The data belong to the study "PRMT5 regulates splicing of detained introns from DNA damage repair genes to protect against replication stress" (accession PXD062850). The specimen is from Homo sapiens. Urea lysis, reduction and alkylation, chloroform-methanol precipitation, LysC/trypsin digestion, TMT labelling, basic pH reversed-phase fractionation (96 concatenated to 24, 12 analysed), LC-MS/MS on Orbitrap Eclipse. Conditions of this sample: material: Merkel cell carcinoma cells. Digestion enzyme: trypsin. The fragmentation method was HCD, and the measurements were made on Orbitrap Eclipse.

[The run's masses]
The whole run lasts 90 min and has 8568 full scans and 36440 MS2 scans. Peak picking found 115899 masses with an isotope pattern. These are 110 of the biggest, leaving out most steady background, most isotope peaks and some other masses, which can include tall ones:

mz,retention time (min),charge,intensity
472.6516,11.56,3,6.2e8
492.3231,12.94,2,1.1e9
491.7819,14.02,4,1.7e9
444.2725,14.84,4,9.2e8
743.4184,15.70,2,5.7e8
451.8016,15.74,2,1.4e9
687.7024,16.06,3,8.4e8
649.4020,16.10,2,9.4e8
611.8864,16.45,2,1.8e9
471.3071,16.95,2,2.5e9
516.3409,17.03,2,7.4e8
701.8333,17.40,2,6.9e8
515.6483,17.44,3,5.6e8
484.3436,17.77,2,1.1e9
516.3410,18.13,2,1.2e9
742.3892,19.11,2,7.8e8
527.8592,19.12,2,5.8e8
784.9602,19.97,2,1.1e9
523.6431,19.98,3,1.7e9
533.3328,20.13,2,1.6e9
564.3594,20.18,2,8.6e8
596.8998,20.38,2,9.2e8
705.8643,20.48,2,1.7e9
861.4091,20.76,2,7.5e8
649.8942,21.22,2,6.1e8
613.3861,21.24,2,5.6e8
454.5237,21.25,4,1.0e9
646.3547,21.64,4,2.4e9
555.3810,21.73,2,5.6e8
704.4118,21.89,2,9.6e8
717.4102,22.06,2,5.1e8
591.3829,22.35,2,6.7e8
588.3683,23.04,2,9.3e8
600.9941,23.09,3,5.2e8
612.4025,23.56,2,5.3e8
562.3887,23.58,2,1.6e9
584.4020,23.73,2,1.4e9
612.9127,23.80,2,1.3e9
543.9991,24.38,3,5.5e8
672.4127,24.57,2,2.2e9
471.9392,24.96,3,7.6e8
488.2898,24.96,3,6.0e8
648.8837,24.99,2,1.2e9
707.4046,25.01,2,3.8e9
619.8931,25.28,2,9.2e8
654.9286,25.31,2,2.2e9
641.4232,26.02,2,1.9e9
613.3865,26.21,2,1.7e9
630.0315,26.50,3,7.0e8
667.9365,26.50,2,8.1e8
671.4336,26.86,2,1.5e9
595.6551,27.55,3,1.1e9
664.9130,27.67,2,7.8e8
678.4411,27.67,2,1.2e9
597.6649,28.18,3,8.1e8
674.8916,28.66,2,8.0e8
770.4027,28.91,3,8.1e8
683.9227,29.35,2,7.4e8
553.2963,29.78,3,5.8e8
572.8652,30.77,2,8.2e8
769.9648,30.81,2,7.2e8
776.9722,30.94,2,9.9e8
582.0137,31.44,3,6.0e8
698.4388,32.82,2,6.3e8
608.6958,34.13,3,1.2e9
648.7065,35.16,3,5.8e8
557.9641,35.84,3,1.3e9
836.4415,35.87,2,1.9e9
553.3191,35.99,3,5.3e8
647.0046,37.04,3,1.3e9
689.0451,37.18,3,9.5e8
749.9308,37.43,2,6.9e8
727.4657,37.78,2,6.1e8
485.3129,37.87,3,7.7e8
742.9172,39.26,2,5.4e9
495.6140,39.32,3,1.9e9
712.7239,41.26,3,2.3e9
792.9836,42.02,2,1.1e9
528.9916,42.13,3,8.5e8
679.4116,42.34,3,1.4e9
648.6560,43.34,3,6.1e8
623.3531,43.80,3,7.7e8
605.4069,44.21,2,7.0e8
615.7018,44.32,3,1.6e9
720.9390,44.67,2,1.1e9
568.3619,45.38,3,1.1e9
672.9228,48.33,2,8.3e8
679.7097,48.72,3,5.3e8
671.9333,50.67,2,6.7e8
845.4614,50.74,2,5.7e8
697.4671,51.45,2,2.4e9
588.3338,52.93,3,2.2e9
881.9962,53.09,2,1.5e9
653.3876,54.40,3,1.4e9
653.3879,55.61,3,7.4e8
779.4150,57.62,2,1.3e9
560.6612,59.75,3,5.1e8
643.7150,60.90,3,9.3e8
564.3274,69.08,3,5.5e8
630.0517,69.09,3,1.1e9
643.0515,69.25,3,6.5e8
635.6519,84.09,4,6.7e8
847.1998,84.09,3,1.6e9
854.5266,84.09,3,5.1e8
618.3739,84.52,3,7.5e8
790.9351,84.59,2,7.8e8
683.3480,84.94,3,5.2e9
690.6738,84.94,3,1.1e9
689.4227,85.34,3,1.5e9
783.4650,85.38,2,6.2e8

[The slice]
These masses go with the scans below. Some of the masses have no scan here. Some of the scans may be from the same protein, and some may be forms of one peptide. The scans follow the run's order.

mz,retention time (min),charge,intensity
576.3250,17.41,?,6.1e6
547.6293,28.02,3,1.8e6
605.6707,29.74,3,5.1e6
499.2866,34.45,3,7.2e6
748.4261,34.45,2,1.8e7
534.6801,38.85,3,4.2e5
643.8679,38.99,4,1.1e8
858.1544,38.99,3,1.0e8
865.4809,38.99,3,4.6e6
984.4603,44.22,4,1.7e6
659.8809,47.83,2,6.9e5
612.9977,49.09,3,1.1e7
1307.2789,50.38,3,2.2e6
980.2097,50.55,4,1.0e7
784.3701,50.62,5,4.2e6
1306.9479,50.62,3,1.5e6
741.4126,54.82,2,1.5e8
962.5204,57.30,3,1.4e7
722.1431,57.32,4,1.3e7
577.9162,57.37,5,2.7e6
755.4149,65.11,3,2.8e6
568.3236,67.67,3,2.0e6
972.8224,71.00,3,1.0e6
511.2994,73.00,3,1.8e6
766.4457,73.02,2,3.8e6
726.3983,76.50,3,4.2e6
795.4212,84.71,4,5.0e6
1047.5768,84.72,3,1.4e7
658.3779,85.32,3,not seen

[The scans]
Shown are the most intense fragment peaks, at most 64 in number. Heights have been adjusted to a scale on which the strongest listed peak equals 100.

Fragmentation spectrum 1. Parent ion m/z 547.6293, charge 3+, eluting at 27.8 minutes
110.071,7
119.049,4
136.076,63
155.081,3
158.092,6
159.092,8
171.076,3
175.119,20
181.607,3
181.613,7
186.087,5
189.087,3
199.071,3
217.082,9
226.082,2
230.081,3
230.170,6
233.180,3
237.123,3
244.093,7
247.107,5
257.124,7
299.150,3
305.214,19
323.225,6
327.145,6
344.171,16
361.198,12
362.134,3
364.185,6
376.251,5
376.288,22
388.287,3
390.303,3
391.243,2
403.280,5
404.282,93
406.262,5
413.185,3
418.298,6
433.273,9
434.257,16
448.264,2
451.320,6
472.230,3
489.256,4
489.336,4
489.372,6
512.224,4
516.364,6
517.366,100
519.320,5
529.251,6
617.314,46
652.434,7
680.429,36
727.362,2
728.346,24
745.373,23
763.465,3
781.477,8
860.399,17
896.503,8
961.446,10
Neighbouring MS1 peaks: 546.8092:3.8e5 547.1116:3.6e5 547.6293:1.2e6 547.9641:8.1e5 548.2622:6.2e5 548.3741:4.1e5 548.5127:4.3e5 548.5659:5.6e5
Likeliest peptide: (tmtpro)-VIYTDQAGQWR [secure]
Source protein: MYG1 exonuclease (MYG1, Q9HB07)
Annotated peaks:
b2 517.366
b1 404.282
imm. Y 136.076
y5 617.314
b3 680.429
y6-NH3 728.346
y6 745.373
a1 376.288
y1 175.119
intact tag 305.214
y7 860.399
y2-NH3 344.171
y2 361.198
y8 961.446
internal TD 217.082
imm. W 159.092
b5 896.503
b4 781.477
a3 652.434
internal QAG 257.124
internal DQ 244.093
a2 489.372
y1-NH3 158.092
y4-NH3 529.251
internal GQ 186.087
y3 489.256
internal TD-CO 189.087
b4-H2O 763.465
y3-NH3 472.230
internal TD-H2O 199.071

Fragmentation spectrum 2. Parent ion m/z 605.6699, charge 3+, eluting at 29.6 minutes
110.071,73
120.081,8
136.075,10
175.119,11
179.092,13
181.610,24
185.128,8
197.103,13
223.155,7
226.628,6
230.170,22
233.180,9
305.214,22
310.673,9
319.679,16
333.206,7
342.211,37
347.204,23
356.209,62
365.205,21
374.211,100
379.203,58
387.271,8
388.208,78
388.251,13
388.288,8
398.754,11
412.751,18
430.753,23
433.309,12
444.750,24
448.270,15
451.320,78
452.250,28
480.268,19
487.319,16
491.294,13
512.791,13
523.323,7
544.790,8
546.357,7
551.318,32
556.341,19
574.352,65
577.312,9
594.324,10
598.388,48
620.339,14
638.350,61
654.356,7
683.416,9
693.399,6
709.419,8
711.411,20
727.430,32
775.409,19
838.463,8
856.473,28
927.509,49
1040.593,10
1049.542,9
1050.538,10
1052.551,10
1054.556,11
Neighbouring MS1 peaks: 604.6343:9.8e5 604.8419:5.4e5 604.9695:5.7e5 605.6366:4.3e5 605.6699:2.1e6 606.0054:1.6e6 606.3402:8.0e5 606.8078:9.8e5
Likeliest peptide: (tmtpro)-M(ox)VSHLAEEFK(tmtpro) [secure]
Source protein: Heat shock-related 70 kDa protein 2 (HSPA2, P54652)
Annotated peaks:
b4(2+) 388.208
y1 451.320
imm. H 110.071
b3-CH4SO 574.352
b3 638.350
b4-H2O(2+) 379.203
y5 927.509
y2 598.388
b2 551.318
y3 727.430
b1 452.250
y4 856.473
b5(2+) 444.750
intact tag 305.214
b4-CH4SO 711.411
b6(2+) 480.268
b4 775.409
b2-CH4SO 487.319
b3-H2O 620.339
y1-H2O 433.309
y6 1040.593
y4-H2O 838.463
imm. F 120.081
internal LA 185.128
y3-H2O 709.419
b7(2+) 544.790
a2 523.323

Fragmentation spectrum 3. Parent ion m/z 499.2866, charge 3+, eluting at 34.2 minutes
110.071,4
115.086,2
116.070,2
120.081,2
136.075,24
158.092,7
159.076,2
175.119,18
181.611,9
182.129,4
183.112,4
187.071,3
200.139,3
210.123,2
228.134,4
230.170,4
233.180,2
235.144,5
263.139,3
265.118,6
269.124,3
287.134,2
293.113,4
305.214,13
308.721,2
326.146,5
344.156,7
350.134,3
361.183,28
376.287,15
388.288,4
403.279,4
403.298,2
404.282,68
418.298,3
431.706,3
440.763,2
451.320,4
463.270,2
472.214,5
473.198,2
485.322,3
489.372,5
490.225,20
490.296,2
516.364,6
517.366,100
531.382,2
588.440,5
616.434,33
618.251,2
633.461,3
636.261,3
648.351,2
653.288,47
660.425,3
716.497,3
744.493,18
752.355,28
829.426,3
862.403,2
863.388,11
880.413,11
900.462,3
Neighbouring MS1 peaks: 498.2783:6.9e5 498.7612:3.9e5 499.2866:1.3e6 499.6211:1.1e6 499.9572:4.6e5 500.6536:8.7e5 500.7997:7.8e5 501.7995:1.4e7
Likeliest peptide: (tmtpro)-VLVQVYEGER [secure]
Source protein: Heat shock-related 70 kDa protein 2 (HSPA2, P54652)
Annotated peaks:
b2 517.366
b1 404.282
y5 653.288
b3 616.434
y6 752.355
y3 361.183
imm. Y 136.075
y4 490.225
b4 744.493
y1 175.119
a1 376.287
intact tag 305.214
y7 880.413
y7-NH3 863.388
y3-NH3 344.156
y1-NH3 158.092
internal YE-CO 265.118
a3 588.440
y4-H2O 472.214
a2 489.372
internal VY-CO 235.144
internal YE 293.113
internal VQ 228.134
y5-NH3 636.261
internal VQ-CO 200.139
y7-H2O(2+) 431.706
internal YEG 350.134
internal VY 263.139
a4 716.497
internal EG 187.071
y4-NH3 473.198
internal EG-CO 159.076
y2-NH3 287.134
y7-H2O 862.403

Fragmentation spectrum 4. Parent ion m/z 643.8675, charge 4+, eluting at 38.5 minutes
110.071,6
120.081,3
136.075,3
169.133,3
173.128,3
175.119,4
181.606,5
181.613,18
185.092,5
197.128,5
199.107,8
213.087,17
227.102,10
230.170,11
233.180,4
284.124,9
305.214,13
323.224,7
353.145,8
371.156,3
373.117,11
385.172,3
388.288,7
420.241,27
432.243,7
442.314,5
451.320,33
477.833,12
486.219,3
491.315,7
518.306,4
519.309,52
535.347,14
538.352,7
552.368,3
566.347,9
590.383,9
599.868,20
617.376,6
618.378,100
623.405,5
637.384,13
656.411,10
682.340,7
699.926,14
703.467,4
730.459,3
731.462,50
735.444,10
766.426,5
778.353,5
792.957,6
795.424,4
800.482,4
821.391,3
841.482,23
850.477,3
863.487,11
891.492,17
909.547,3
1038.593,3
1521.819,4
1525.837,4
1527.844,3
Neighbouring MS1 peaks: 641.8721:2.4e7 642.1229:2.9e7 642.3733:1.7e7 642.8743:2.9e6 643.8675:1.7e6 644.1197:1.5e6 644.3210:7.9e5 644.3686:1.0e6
Likeliest peptide: (tmtpro)-DVVIC(cam)PDASLEDAK(tmtpro)K(tmtpro) [secure]
Source protein: Parkinson disease protein 7 (PARK7, Q99497)
Annotated peaks:
b3 618.378
b2 519.309
b4 731.462
y1 451.320
b1 420.241
y10(2+) 841.482
y5(2+) 599.868
internal PD 213.087
b5 891.492
y4(2+) 535.347
y7(2+) 699.926
intact tag 305.214
y3(2+) 477.833
internal C(cam)PD 373.117
y6(2+) 656.411
y8(2+) 735.444
internal PDA 284.124
a3 590.383
a2 491.315
y9(2+) 792.957
y2(2+) 442.314
internal PD-CO 185.092
a4 703.467
internal PDAS 371.156

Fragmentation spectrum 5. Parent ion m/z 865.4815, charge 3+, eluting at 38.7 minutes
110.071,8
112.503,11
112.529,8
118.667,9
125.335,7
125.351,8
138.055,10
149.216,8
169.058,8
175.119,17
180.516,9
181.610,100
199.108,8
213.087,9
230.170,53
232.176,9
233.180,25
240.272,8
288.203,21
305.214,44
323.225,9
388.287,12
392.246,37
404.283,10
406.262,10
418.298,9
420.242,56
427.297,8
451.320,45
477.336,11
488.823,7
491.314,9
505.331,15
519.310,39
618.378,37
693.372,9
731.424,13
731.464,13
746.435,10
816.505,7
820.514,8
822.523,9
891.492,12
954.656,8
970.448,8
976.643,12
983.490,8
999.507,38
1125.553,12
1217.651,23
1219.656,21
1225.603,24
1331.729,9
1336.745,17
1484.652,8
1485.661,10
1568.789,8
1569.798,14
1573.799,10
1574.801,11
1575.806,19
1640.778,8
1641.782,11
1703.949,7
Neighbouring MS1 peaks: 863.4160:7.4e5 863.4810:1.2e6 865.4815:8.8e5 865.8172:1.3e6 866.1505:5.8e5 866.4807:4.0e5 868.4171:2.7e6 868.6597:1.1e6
Compared with scan 4, the neutral mass is about 21.98 Da heavier. Shared peaks include scan 4's b1, b2, b3, b4, b5 and y1.
Likeliest peptide: (tmtpro)-DVVIC(cam)PDASLEDAK(tmtpro)K(tmtpro) and a sodium ion in place of a proton (+21.982 Da), position not fixed by the fragments [probable]
Source protein: Parkinson disease protein 7 (PARK7, Q99497)
Annotated peaks:
b1 420.242
y1 451.320
intact tag 305.214
b2 519.310
b3 618.378
a1 392.246
b4 731.464
b5 891.492
b7 1125.553
b12 iso1 1641.782
a2 491.314
y3 954.656
b12 1640.778
y10 1703.949

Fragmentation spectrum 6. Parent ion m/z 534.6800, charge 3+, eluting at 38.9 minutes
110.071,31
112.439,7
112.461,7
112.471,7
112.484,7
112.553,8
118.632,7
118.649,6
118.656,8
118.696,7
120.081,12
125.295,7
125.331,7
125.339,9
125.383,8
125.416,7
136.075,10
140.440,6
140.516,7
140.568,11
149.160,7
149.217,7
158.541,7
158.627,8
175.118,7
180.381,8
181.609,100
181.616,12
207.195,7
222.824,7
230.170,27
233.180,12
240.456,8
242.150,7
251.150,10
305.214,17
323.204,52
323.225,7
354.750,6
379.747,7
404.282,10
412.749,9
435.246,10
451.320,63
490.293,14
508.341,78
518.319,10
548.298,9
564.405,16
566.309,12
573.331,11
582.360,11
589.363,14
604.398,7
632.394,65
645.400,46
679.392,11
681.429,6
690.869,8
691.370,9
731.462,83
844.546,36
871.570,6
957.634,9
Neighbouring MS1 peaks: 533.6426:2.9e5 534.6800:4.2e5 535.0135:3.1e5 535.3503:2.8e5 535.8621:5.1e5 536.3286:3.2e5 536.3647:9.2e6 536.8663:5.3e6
Likeliest peptide: (tmtpro)-VEVVLLHGK(tmtpro) [secure]
Source protein: Protein ABHD14A (ABHD14A, Q9BUJ0)
Annotated peaks:
b4 731.462
y2 508.341
b3 632.394
y1 451.320
y3(2+) 323.204
y3 645.400
b5 844.546
imm. H 110.071
intact tag 305.214
b1 404.282
internal LH 251.150
b6 957.634
y4(2+) 379.747
a3 604.398
y5 871.570

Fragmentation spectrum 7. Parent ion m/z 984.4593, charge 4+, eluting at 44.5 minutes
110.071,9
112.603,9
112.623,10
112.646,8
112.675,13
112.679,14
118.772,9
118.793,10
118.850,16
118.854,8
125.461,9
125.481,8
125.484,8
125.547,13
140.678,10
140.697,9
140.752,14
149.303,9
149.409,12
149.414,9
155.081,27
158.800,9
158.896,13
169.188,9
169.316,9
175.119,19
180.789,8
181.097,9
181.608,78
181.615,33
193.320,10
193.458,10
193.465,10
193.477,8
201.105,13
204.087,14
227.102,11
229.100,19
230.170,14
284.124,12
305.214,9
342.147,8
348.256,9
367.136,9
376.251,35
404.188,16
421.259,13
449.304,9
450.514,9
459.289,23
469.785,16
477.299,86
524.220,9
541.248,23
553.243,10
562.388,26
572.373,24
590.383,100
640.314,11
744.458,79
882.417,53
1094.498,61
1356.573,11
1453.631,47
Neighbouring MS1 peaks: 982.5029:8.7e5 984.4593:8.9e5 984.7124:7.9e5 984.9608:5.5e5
Likeliest peptide: (tmtpro)-ATIPGPPMGPGPAMGPEGAANM(ox)GTPMMPDNGAVHNDR with an M+1 precursor [outside chance] or (tmtpro)-ATIPGPPM(ox)GPGPAMGPEGAANMGTPMMPDNGAVHNDR with an M+1 precursor [outside chance] or (tmtpro)-ATIPGPPMGPGPAM(ox)GPEGAANMGTPMMPDNGAVHNDR with an M+1 precursor [outside chance]
The doubt is over which residue is modified.
Source protein: Paraspeckle component 1 (PSPC1, Q8WXF1)
Annotated peaks for the leading candidate:
b3 590.383
b2 477.299
b5 744.458
y10 1094.498
y8 882.417
y13 1453.631
b1 376.251
internal PG 155.081
a3 562.388
b3-H2O 572.373
b2-H2O 459.289
y4 541.248
y1 175.119
internal PM 229.100
y3 404.188
internal PM-CO 201.105
internal GPE 284.124
y12 1356.573
internal PE 227.102
y5 640.314
internal HND 367.136
imm. H 110.071
intact tag 305.214
a1 348.256
a2 449.304
y4-NH3 524.220

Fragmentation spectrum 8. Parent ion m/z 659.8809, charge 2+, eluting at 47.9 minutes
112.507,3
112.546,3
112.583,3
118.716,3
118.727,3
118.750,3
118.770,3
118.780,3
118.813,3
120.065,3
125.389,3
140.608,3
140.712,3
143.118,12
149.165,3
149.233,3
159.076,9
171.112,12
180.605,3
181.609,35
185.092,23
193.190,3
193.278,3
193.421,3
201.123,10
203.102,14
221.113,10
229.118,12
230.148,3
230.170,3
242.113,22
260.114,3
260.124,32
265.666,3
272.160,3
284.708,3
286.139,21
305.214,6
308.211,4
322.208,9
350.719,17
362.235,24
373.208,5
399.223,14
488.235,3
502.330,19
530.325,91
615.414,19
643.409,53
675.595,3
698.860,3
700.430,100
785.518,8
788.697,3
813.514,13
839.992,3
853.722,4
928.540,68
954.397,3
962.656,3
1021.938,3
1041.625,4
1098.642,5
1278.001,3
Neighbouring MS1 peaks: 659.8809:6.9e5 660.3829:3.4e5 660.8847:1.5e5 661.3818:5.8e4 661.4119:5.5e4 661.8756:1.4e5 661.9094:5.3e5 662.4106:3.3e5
Likeliest peptide: (tmtpro)-GPAIGIDLGTT [secure]
Source protein: Heat shock-related 70 kDa protein 2 (HSPA2, P54652)
Annotated peaks:
b5 700.430
b3 530.325
b7 928.540
b4 643.409
y3-H2O 260.124
b1 362.235
internal GID 286.139
a4 615.414
a3 502.330
internal IGID 399.223
y2-H2O 203.102
b6 813.514
internal IG-CO 143.118
internal IG 171.112
internal ID 229.118
y2 221.113
internal ID-CO 201.123
internal GT 159.076
a6 785.518
intact tag 305.214
y4-H2O 373.208
b9 1098.642
b8 1041.625
internal LGT 272.160
y1 120.065
y5-H2O 488.235

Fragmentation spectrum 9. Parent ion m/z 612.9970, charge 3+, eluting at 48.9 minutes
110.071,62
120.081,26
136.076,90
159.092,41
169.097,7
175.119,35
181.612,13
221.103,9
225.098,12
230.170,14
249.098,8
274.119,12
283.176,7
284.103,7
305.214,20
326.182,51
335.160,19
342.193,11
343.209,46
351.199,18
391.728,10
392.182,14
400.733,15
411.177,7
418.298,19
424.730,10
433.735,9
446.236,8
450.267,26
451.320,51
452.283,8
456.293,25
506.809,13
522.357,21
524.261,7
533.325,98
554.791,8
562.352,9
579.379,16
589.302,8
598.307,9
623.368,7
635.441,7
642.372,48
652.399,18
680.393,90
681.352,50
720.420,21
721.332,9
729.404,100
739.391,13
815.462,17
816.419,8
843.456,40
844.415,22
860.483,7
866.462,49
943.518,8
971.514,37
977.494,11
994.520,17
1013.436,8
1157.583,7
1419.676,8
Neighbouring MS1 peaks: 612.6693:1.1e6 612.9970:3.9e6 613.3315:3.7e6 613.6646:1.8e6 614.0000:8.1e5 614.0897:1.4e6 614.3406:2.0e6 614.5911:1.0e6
Likeliest peptide: (tmtpro)-LDFYQHSWLPAR [secure]
Source protein: MYG1 exonuclease (MYG1, Q9HB07)
Annotated peaks:
y6 729.404
b2 533.325
imm. Y 136.076
b3 680.393
imm. H 110.071
y3-NH3 326.182
y7 866.462
y5 642.372
y3 343.209
imm. W 159.092
b4 843.456
b5 971.514
y1 175.119
imm. F 120.081
y4 456.293
intact tag 305.214
b1 418.298
a3 652.399
a4 815.462
y8 994.520
internal SW 274.119
internal HS 225.098
y8-NH3 977.494
y7-H2O(2+) 424.730
b7(2+) 598.307
y7(2+) 433.735
y11 1419.676
a5 943.518
b7-H2O(2+) 589.302
b6(2+) 554.791
internal PA 169.097
y9 1157.583
internal HSWL 524.261
internal HSW 411.177

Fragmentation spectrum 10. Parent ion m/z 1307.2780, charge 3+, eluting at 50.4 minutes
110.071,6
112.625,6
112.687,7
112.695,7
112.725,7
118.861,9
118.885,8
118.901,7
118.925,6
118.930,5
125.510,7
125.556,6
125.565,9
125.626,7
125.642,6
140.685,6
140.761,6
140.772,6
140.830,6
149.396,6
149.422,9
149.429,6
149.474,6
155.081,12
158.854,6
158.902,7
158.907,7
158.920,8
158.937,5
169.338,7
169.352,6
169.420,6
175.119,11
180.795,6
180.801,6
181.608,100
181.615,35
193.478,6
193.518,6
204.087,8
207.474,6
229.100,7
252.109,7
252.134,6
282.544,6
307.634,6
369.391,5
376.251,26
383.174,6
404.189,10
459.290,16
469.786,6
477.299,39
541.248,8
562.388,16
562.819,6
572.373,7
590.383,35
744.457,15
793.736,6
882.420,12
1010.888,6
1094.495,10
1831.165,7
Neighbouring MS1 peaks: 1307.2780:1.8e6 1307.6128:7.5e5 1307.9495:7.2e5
Likeliest peptide: (tmtpro)-ATIPGPPMGPGPAMGPEGAANMGTPMMPDNGAVHNDR with an M+2 precursor [favoured] or (tmtpro)-ATIPGPPMGPGPAMGPEGAAN(deam)MGTPMMPDNGAVHNDR with an M+1 precursor [outside chance]
A deamidated peptide is hard to tell from a heavier isotope of the unmodified one.
Source protein: Paraspeckle component 1 (PSPC1, Q8WXF1)
Annotated peaks for the leading candidate:
b2 477.299
b3 590.383
b1 376.251
b2-H2O 459.290
a3 562.388
b5 744.457
y8 882.420
y1 175.119
y3 404.189
y10 1094.495
y4 541.248
b3-H2O 572.373
imm. H 110.071
internal GPPM 383.174
internal PGP 252.134

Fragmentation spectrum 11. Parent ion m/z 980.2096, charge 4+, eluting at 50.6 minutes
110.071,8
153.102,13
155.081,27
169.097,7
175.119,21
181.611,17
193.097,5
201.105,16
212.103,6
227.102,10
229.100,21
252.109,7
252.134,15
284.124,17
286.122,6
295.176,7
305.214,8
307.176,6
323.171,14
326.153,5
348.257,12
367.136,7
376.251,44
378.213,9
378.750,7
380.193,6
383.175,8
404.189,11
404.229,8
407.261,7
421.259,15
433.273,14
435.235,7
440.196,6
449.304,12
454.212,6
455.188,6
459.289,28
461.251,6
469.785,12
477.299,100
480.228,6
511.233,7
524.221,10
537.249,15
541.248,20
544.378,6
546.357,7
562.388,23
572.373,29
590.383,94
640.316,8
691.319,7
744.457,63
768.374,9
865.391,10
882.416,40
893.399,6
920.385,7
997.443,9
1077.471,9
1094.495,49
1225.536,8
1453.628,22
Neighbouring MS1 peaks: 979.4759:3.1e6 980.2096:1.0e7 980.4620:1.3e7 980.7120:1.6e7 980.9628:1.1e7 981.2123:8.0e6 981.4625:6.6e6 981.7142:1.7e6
Likeliest peptide: (tmtpro)-ATIPGPPMGPGPAMGPEGAANMGTPMMPDNGAVHNDR [probable]
Source protein: Paraspeckle component 1 (PSPC1, Q8WXF1)
Annotated peaks:
b2 477.299
b3 590.383
b5 744.457
y10 1094.495
b1 376.251
y8 882.416
b3-H2O 572.373
b2-H2O 459.289
internal PG 155.081
a3 562.388
y13 1453.628
y1 175.119
internal PM 229.100
y4 541.248
internal GPE 284.124
internal PM-CO 201.105
internal PGP 252.134
internal PGPPMG 537.249
internal PGPA 323.171
a2 449.304
a1 348.257
y3 404.189
y8-NH3 865.391
y4-NH3 524.221
internal PE 227.102
y7 768.374
y9 997.443
y10-NH3 1077.471
y5 640.316
imm. H 110.071
intact tag 305.214
internal GPPM 383.175
y11 1225.536
internal HN 252.109
internal PA 169.097
y17-NH3(2+) 920.385
internal HND 367.136
internal PGPAMG 511.233
internal PMG 286.122
internal GPG 212.103
internal PDNGA 455.188
internal PGPPM 480.228
internal PMGPG 440.196
internal PGPAM 454.212
internal PPM 326.153

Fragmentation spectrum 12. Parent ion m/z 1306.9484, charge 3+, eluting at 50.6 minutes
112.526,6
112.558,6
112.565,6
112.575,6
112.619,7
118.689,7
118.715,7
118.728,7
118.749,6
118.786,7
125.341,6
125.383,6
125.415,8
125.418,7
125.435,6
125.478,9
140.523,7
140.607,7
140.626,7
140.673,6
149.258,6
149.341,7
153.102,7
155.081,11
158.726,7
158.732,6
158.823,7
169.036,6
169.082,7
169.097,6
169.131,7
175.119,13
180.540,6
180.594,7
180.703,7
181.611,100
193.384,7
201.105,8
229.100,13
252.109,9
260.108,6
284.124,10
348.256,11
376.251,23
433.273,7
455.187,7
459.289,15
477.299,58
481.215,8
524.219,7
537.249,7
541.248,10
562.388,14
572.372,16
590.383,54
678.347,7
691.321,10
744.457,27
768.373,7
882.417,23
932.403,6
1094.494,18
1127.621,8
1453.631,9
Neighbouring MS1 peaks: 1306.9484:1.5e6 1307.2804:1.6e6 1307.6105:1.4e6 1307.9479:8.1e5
Likeliest peptide: (tmtpro)-ATIPGPPMGPGPAMGPEGAANMGTPMMPDNGAVHNDR with an M+1 precursor [probable]
Source protein: Paraspeckle component 1 (PSPC1, Q8WXF1)
Annotated peaks:
b2 477.299
b3 590.383
b5 744.457
b1 376.251
y8 882.417
y10 1094.494
b3-H2O 572.372
b2-H2O 459.289
a3 562.388
internal PM 229.100
y1 175.119
a1 348.256
internal PG 155.081
internal GPE 284.124
y4 541.248
y13 1453.631
internal HN 252.109
internal PM-CO 201.105
y7 768.373
y4-NH3 524.219
internal PDNGA 455.187
internal PGPPMG 537.249
internal AMG 260.108
internal PA 169.097

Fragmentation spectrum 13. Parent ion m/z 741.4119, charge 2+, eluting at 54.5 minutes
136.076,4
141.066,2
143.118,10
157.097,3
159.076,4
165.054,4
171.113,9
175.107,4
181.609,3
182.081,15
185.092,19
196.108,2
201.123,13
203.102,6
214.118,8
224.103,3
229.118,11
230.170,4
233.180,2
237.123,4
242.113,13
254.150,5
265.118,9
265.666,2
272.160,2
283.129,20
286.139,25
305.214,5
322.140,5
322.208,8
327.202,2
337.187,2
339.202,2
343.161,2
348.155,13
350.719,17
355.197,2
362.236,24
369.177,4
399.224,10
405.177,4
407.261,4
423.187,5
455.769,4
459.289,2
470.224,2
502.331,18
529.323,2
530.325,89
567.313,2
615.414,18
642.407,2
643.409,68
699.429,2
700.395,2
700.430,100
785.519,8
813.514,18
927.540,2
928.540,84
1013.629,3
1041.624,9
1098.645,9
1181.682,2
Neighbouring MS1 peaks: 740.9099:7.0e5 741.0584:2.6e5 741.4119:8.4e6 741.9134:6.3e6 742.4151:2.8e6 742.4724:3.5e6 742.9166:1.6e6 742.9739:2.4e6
Relative to scan 8, this peptide measures about 163.06 Da heavier. Recurring here: scan 8's b1, b3, b4, b5, b6, b7, b8 and b9. Shifted by that mass: scan 8's y1 to 283.129 (y2 here).
Likeliest peptide: (tmtpro)-GPAIGIDLGTTY [secure]
Source protein: Heat shock-related 70 kDa protein 2 (HSPA2, P54652)
Annotated peaks:
b5 700.430
b3 530.325
b7 928.540
b4 643.409
internal GID 286.139
b1 362.236
y2 283.129
internal TT-H2O 185.092
b6 813.514
a4 615.414
a3 502.331
y1 182.081
internal ID-CO 201.123
internal ID 229.118
internal IGID 399.224
internal IG-CO 143.118
internal IG 171.113
y2-H2O 265.118
b8 1041.624
b9 1098.645
a6 785.519
internal TT 203.102
intact tag 305.214
y4-H2O 423.187
internal LGT-H2O 254.150
internal GT 159.076
internal TT-CO 175.107
imm. Y 136.076
a8 1013.629
internal PAIGID 567.313
b10-H2O 1181.682
internal PAIG 339.202
internal GT-H2O 141.066
internal LGT 272.160
b2 459.289

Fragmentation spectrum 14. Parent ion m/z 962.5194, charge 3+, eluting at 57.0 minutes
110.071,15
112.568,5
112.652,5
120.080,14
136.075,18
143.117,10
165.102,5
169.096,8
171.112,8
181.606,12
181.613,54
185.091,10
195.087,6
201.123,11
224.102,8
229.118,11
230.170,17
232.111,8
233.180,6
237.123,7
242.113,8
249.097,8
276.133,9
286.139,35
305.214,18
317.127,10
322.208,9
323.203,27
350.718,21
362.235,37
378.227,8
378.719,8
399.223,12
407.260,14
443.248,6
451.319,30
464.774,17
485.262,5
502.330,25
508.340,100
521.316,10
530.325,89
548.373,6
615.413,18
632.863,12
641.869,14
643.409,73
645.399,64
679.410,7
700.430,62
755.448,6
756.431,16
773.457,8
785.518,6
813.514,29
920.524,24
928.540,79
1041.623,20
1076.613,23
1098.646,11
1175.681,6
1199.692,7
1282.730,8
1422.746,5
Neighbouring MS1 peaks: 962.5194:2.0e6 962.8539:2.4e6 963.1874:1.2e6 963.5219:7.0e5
Compared with scan 13, the neutral mass is about 1403.73 Da heavier. The peaks in common include scan 13's b1, b3, b4, b5, b6, b7, b8 and b9.
Likeliest peptide: (tmtpro)-GPAIGIDLGTTYSC(cam)VGVFQHGK(tmtpro) [secure]
Source protein: Heat shock-related 70 kDa protein 2 (HSPA2, P54652)
Annotated peaks:
y2 508.340
b3 530.325
b7 928.540
b4 643.409
y3 645.399
b5 700.430
b1 362.235
internal GID 286.139
y1 451.319
b6 813.514
y3(2+) 323.203
a3 502.330
y5 920.524
y7 1076.613
b8 1041.623
imm. Y 136.075
a4 615.413
intact tag 305.214
y4-NH3 756.431
imm. H 110.071
imm. F 120.080
internal IGID 399.223
internal ID 229.118
b9 1098.646
internal ID-CO 201.123
internal IG-CO 143.117
internal C(cam)VG 317.127
internal FQ 276.133
internal IG 171.112
y4 773.457
y4-NH3(2+) 378.719
b11-H2O 1282.730
internal PA 169.096
b10 1199.692
y8 1175.681
internal HG 195.087
a6 785.518
y4-H2O 755.448
y10 1422.746

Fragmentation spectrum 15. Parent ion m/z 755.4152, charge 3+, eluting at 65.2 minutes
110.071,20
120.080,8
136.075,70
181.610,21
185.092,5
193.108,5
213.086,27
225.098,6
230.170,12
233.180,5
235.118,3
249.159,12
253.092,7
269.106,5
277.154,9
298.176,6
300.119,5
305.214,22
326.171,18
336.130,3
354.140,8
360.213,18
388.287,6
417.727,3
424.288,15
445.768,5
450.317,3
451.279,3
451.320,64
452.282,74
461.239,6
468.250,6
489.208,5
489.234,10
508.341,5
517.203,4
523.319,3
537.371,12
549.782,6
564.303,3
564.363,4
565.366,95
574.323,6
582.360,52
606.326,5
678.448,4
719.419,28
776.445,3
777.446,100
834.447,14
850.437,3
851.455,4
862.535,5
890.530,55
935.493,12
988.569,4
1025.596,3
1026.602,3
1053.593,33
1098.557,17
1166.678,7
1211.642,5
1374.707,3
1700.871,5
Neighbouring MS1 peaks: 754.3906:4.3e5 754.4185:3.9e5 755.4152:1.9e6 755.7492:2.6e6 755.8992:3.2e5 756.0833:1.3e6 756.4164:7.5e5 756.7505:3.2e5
Likeliest peptide: (tmtpro)-FIPDIYIYTDHMK(tmtpro) [secure]
Source protein: RNA 3'-terminal phosphate cyclase-like protein (RCL1, Q9Y2P8)
Annotated peaks:
b4 777.446
b2 565.366
b1 452.282
imm. Y 136.075
y1 451.320
b5 890.530
y2 582.360
b6 1053.593
y3 719.419
internal PD 213.086
intact tag 305.214
imm. H 110.071
y3(2+) 360.213
internal IPD 326.171
y6 1098.557
a1 424.288
y4 834.447
y5 935.493
internal IY-CO 249.159
a2 537.371
internal PDIY 489.234
internal IY 277.154
imm. F 120.080
internal TDH 354.140
b7 1166.678
internal DH 253.092
y6(2+) 549.782
y5(2+) 468.250
internal DH-CO 225.098
internal PD-CO 185.092
internal HM 269.106
y7 1211.642
a5 862.535
y7(2+) 606.326
internal YTDH 517.203
y8 1374.707
y4(2+) 417.727
y11(2+) 850.437
a6 1025.596
a6 iso1 1026.602
internal TDH-H2O 336.130

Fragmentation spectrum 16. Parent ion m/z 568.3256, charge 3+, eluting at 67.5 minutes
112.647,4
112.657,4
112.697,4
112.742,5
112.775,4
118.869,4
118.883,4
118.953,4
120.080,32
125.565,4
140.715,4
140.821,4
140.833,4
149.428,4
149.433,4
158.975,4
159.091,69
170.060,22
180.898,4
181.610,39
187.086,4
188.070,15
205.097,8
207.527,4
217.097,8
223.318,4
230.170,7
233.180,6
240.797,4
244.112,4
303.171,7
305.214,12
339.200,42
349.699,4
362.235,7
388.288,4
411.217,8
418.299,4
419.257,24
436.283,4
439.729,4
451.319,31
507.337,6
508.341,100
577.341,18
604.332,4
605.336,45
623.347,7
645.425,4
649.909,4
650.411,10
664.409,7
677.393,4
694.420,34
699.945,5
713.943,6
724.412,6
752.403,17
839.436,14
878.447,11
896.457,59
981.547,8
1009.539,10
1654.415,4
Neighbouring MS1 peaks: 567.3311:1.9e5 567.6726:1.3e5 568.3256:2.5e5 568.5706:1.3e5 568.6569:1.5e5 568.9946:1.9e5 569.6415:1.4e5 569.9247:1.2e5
Likeliest peptide: (tmtpro)-GGWFSGLWGK(tmtpro) [secure]
Source protein: Intermembrane lipid transfer protein VPS13C (VPS13C, Q709C8)
Annotated peaks:
y2 508.341
imm. W 159.091
b6 896.457
b3 605.336
y3-NH3(2+) 339.200
y3 694.420
imm. F 120.080
y1 451.319
b2 419.257
a3 577.341
b4 752.403
b5 839.436
intact tag 305.214
b6-H2O 878.447
b7 1009.539
a7 981.547
b1 362.235
a4 724.412
y3-NH3 677.393

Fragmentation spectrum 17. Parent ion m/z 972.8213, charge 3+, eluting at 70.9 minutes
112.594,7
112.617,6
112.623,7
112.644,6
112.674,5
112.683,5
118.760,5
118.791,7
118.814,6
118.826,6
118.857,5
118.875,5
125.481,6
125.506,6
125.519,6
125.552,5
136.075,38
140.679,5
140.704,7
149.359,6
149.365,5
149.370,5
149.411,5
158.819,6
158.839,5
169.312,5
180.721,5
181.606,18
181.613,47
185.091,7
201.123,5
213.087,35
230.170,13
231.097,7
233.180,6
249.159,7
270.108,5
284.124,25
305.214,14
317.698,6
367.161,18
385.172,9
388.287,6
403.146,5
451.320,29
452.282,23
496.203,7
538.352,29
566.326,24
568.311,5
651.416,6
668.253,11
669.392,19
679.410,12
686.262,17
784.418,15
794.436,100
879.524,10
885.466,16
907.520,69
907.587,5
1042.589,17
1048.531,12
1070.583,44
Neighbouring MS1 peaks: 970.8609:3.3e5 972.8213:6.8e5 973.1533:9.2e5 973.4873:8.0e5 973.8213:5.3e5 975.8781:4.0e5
Likeliest peptide: (tmtpro)-FNLDLYPDATEGDLYTDMSK(tmtpro) [secure]
Source protein: Intermembrane lipid transfer protein VPS13C (VPS13C, Q709C8)
Annotated peaks:
b4 794.436
b5 907.520
b6 1070.583
imm. Y 136.075
internal PD 213.087
y2 538.352
y1 451.320
internal PDA 284.124
b2 566.326
b1 452.282
y3 669.392
a6 1042.589
y5 885.466
y4 784.418
intact tag 305.214
b3 679.410
y6 1048.531
a5 879.524
internal PDAT 385.172
internal PD-CO 185.091
internal TE 231.097
a3 651.416
internal TEGD 403.146

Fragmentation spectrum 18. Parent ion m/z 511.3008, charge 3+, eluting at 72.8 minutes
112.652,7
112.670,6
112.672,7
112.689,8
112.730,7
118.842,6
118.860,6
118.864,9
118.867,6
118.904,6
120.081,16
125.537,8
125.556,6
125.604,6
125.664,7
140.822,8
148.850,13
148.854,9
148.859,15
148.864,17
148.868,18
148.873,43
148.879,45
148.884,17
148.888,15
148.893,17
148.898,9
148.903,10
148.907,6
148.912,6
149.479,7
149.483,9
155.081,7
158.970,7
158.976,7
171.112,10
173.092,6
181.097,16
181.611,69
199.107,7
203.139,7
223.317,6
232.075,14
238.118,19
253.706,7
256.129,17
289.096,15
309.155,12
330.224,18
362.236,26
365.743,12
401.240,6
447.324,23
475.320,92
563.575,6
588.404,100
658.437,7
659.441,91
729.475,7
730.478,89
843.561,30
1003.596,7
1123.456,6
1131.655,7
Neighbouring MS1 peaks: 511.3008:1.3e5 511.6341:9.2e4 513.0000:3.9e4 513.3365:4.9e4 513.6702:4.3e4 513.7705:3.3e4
Likeliest peptide: (tmtpro)-GLIAAIC(cam)AGPTAL [secure]
Source protein: Parkinson disease protein 7 (PARK7, Q99497)
Annotated peaks:
b3 588.404
b2 475.320
b4 659.441
b5 730.478
b6 843.561
b1 362.236
a2 447.324
internal GPT-H2O 238.118
internal GPT 256.129
internal PT-H2O 181.097
internal C(cam)AG 289.096
internal C(cam)A 232.075
internal PT-CO 171.112
b9 1131.655
internal PT 199.107
y2 203.139
internal GP 155.081
b7 1003.596
internal TA 173.092
y4 401.240

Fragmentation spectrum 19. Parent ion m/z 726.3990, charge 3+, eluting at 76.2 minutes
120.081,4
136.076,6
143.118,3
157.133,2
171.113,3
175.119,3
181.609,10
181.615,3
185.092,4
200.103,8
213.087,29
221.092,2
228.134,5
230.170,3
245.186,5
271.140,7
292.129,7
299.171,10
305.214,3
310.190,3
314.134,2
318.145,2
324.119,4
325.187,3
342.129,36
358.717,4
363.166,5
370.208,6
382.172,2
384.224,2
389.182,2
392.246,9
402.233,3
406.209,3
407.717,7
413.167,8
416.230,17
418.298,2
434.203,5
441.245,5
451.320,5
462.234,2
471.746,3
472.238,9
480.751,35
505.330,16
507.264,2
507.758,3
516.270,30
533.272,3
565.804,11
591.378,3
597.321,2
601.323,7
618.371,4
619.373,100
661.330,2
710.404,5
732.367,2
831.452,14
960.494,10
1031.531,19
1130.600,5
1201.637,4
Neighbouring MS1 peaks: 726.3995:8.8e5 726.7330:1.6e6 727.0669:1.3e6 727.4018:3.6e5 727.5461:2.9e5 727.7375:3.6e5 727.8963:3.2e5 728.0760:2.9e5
Likeliest peptide: (tmtpro)-SINPDEAVAYGAAVQAAIL [secure]
Source protein: Heat shock-related 70 kDa protein 2 (HSPA2, P54652) (or a close relative)
Annotated peaks:
b3 619.373
internal PDE 342.129
b7 1031.531
b2 505.330
b5 831.452
b6 960.494
internal AVQ 299.171
b1 392.246
internal PDEA 413.167
internal GAA 200.103
internal QAA 271.140
internal AYG 292.129
imm. Y 136.076
internal AAVQ 370.208
internal AYGA 363.166
y2 245.186
b8 1130.600
b9 1201.637
internal PDE-H2O 324.119
internal INP 325.187
intact tag 305.214
a3 591.378
internal QAAI 384.224

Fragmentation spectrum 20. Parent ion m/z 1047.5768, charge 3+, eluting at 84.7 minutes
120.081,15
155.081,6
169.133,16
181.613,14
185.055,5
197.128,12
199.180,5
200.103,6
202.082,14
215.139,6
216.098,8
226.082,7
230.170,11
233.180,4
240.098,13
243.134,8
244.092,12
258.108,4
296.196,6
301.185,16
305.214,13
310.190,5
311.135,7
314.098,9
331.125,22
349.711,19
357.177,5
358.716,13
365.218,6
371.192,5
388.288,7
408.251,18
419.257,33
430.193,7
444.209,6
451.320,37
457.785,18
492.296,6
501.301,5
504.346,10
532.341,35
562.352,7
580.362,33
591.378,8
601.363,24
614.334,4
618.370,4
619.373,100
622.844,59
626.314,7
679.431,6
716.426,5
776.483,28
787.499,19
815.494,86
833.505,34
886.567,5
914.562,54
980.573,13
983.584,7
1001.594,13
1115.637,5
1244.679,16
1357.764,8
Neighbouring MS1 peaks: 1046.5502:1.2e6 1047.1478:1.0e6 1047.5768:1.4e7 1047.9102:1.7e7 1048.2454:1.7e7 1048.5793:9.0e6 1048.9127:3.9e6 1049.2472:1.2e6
Likeliest peptide: (tmtpro)-NLSPVVSNELLEQAFSQFGPVEK(tmtpro) [secure]
Source protein: Paraspeckle component 1 (PSPC1, Q8WXF1)
Annotated peaks:
b3 619.373
b5 815.494
b6 914.562
y1 451.320
b2 532.341
y5 833.505
y2 580.362
b1 419.257
y4 776.483
b3-H2O 601.363
internal SNE 331.125
a5 787.499
y5-H2O(2+) 408.251
internal PV-CO 169.133
b9 1244.679
imm. F 120.081
internal SN 202.082
b7 1001.594
y6 980.573
intact tag 305.214
internal EQ-H2O 240.098
internal NE 244.092
internal PV 197.128
a2 504.346
a3 591.378
internal SQ 216.098
internal EL 243.134
b10 1357.764
internal VSNE 430.193
internal NE-H2O 226.082
y2-H2O 562.352
b7-H2O 983.584
internal PVVSNE 626.314
internal GP 155.081
y3 679.431
internal QA 200.103
internal PVV 296.196
internal SNEL 444.209
internal EL-CO 215.139
internal NEL 357.177
a6 886.567
internal LEQ 371.192
b8 1115.637
b4 716.426
internal EQ 258.108

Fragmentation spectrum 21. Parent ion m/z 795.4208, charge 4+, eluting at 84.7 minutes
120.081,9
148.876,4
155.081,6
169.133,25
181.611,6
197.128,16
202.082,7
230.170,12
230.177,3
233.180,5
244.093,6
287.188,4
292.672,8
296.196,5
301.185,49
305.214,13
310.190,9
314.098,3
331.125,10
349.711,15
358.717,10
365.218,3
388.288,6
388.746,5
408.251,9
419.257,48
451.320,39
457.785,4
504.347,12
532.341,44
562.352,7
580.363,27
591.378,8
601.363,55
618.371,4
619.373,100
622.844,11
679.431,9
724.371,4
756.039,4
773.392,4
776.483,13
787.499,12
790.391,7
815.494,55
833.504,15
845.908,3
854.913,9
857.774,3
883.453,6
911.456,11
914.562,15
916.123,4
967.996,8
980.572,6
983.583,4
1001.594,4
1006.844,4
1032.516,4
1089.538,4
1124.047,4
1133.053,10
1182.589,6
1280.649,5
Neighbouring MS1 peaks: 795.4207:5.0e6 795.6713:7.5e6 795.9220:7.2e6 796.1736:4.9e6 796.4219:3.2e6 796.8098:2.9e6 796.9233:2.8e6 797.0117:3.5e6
Compared with scan 20, the neutral mass is about 37.95 Da heavier. Recurring here: that scan's b6, b7, y1, y2, y3, y4, y5 and y6.
Likeliest peptide: (tmtpro)-NLSPVVSNELLEQAFSQFGPVEK(tmtpro) and a calcium ion in place of two protons (+37.947 Da), position not fixed by the fragments [probable]
Source protein: Paraspeckle component 1 (PSPC1, Q8WXF1)
Annotated peaks:
b3 619.373
b3-H2O 601.363
b5 815.494
b1 419.257
b2 532.341
y1 451.320
y2 580.363
internal PV-CO 169.133
internal PV 197.128
y5 833.504
b6 914.562
y4 776.483
intact tag 305.214
a5 787.499
a2 504.347
y13(2+) 911.456
y17(2+) 1133.053
internal SNE 331.125
y12(2+) 854.913
imm. F 120.081
y3 679.431
y5-H2O(2+) 408.251
a3 591.378
y14(2+) 967.996
internal SN 202.082
y2-H2O 562.352
y18(2+) 1182.589
y6 980.572
internal GP 155.081
internal NE 244.093
internal PVV 296.196
y4(2+) 388.746
y20(2+) 1280.649
y17-H2O(2+) 1124.047
b7-H2O 983.583
y16(2+) 1089.538
b7 1001.594
y15(2+) 1032.516
y12-H2O(2+) 845.908

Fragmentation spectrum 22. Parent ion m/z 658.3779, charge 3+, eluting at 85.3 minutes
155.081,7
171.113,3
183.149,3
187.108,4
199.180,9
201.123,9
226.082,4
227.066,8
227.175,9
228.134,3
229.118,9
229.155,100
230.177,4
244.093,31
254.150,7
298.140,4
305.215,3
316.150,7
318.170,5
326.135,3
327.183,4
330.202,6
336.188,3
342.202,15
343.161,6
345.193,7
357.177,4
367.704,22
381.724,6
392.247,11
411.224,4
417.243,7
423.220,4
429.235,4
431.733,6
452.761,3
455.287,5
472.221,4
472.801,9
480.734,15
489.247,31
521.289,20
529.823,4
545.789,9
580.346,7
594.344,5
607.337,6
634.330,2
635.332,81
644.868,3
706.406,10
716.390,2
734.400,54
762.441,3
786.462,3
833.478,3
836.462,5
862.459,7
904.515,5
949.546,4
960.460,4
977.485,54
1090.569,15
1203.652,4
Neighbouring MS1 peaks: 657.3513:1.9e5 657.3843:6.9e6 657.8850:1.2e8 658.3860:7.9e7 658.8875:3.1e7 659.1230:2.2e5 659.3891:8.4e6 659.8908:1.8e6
Likeliest peptide: (tmtpro)-SENVQDLLLLDVTPL [secure]
Source protein: Heat shock-related 70 kDa protein 2 (HSPA2, P54652) (or a close relative)
Annotated peaks:
y2 229.155
b3 635.332
b4 734.400
b6 977.485
internal EN 244.093
b2 521.289
b7 1090.569
internal DLL 342.202
b1 392.247
a4 706.406
internal LL 227.175
internal DL 229.118
internal LL-CO 199.180
internal VT 201.123
b5 862.459
internal DVT 316.150
internal ENV 343.161
a3 607.337
y3 330.202
internal DLLL 455.287
internal QDL 357.177
internal EN-H2O 226.082
b8 1203.652
internal DVT-H2O 298.140
b6-NH3 960.460
internal LDVT 429.235
intact tag 305.215
internal VQ 228.134
b4-H2O 716.390

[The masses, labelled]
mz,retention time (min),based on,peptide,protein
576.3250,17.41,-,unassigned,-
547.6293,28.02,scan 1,(tmtpro)-VIYTDQAGQWR,MYG1
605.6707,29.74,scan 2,(tmtpro)-M(ox)VSHLAEEFK(tmtpro),HSPA2
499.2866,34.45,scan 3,(tmtpro)-VLVQVYEGER,HSPA2
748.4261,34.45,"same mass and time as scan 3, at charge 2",(tmtpro)-VLVQVYEGER,HSPA2
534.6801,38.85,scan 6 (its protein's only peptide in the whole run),(tmtpro)-VEVVLLHGK(tmtpro),ABHD14A (rests on one peptide)
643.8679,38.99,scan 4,(tmtpro)-DVVIC(cam)PDASLEDAK(tmtpro)K(tmtpro),PARK7
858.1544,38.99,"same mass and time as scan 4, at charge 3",(tmtpro)-DVVIC(cam)PDASLEDAK(tmtpro)K(tmtpro),PARK7
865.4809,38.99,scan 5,"(tmtpro)-DVVIC(cam)PDASLEDAK(tmtpro)K(tmtpro), carrying a sodium ion in place of a proton (+21.982 Da) at an undetermined site",PARK7
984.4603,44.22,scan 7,(tmtpro)-ATIPGPPMGPGPAMGPEGAANM(ox)GTPMMPDNGAVHNDR with an M+1 precursor (site uncertain),PSPC1
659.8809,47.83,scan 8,(tmtpro)-GPAIGIDLGTT,HSPA2
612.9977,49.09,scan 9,(tmtpro)-LDFYQHSWLPAR,MYG1
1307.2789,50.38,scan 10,(tmtpro)-ATIPGPPMGPGPAMGPEGAANMGTPMMPDNGAVHNDR with an M+2 precursor (uncertain),PSPC1
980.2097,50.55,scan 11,(tmtpro)-ATIPGPPMGPGPAMGPEGAANMGTPMMPDNGAVHNDR,PSPC1
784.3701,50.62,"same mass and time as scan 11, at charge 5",(tmtpro)-ATIPGPPMGPGPAMGPEGAANMGTPMMPDNGAVHNDR,PSPC1
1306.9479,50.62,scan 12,(tmtpro)-ATIPGPPMGPGPAMGPEGAANMGTPMMPDNGAVHNDR with an M+1 precursor,PSPC1
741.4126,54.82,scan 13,(tmtpro)-GPAIGIDLGTTY,HSPA2
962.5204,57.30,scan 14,(tmtpro)-GPAIGIDLGTTYSC(cam)VGVFQHGK(tmtpro),HSPA2
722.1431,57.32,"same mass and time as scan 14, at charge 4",(tmtpro)-GPAIGIDLGTTYSC(cam)VGVFQHGK(tmtpro),HSPA2
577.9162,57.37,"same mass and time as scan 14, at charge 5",(tmtpro)-GPAIGIDLGTTYSC(cam)VGVFQHGK(tmtpro),HSPA2
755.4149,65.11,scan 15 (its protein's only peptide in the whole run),(tmtpro)-FIPDIYIYTDHMK(tmtpro),RCL1 (rests on one peptide)
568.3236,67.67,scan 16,(tmtpro)-GGWFSGLWGK(tmtpro),VPS13C
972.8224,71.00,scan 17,(tmtpro)-FNLDLYPDATEGDLYTDMSK(tmtpro),VPS13C
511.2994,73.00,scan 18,(tmtpro)-GLIAAIC(cam)AGPTAL,PARK7
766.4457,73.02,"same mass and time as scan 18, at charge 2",(tmtpro)-GLIAAIC(cam)AGPTAL,PARK7
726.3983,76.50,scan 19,(tmtpro)-SINPDEAVAYGAAVQAAIL,HSPA2 (or a close relative)
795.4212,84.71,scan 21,(tmtpro)-NLSPVVSNELLEQAFSQFGPVEK(tmtpro) with a calcium ion in place of two protons (+37.947 Da); the site is not settled,PSPC1
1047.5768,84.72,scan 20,(tmtpro)-NLSPVVSNELLEQAFSQFGPVEK(tmtpro),PSPC1
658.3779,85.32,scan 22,(tmtpro)-SENVQDLLLLDVTPL,HSPA2 (or a close relative)

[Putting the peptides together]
- Scans 1 and 9: 2 peptides of MYG1 exonuclease (MYG1, Q9HB07). These scans cover residues 232-243 and 292-302 of its 376 residues.
- Scans 2, 3, 8, 13, 14, 19 and 22: 7 peptides of Heat shock-related 70 kDa protein 2 (HSPA2, P54652). These scans cover residues 5-26, 240-249, 365-383, 388-402 and 441-450 of its 639 residues. 2 of the peptides could also come from a close relative.
- Scans 4, 5 and 18: 2 peptides of Parkinson disease protein 7 (PARK7, Q99497). These scans cover residues 49-63 and 100-112 of its 189 residues.
- Scans 7, 10, 11, 12, 20 and 21: 2 peptides of Paraspeckle component 1 (PSPC1, Q8WXF1). These scans cover residues 162-184 and 430-466 of its 523 residues.
- Scans 16 and 17: 2 peptides of Intermembrane lipid transfer protein VPS13C (VPS13C, Q709C8). These scans cover residues 471-480 and 1157-1176 of its 3753 residues.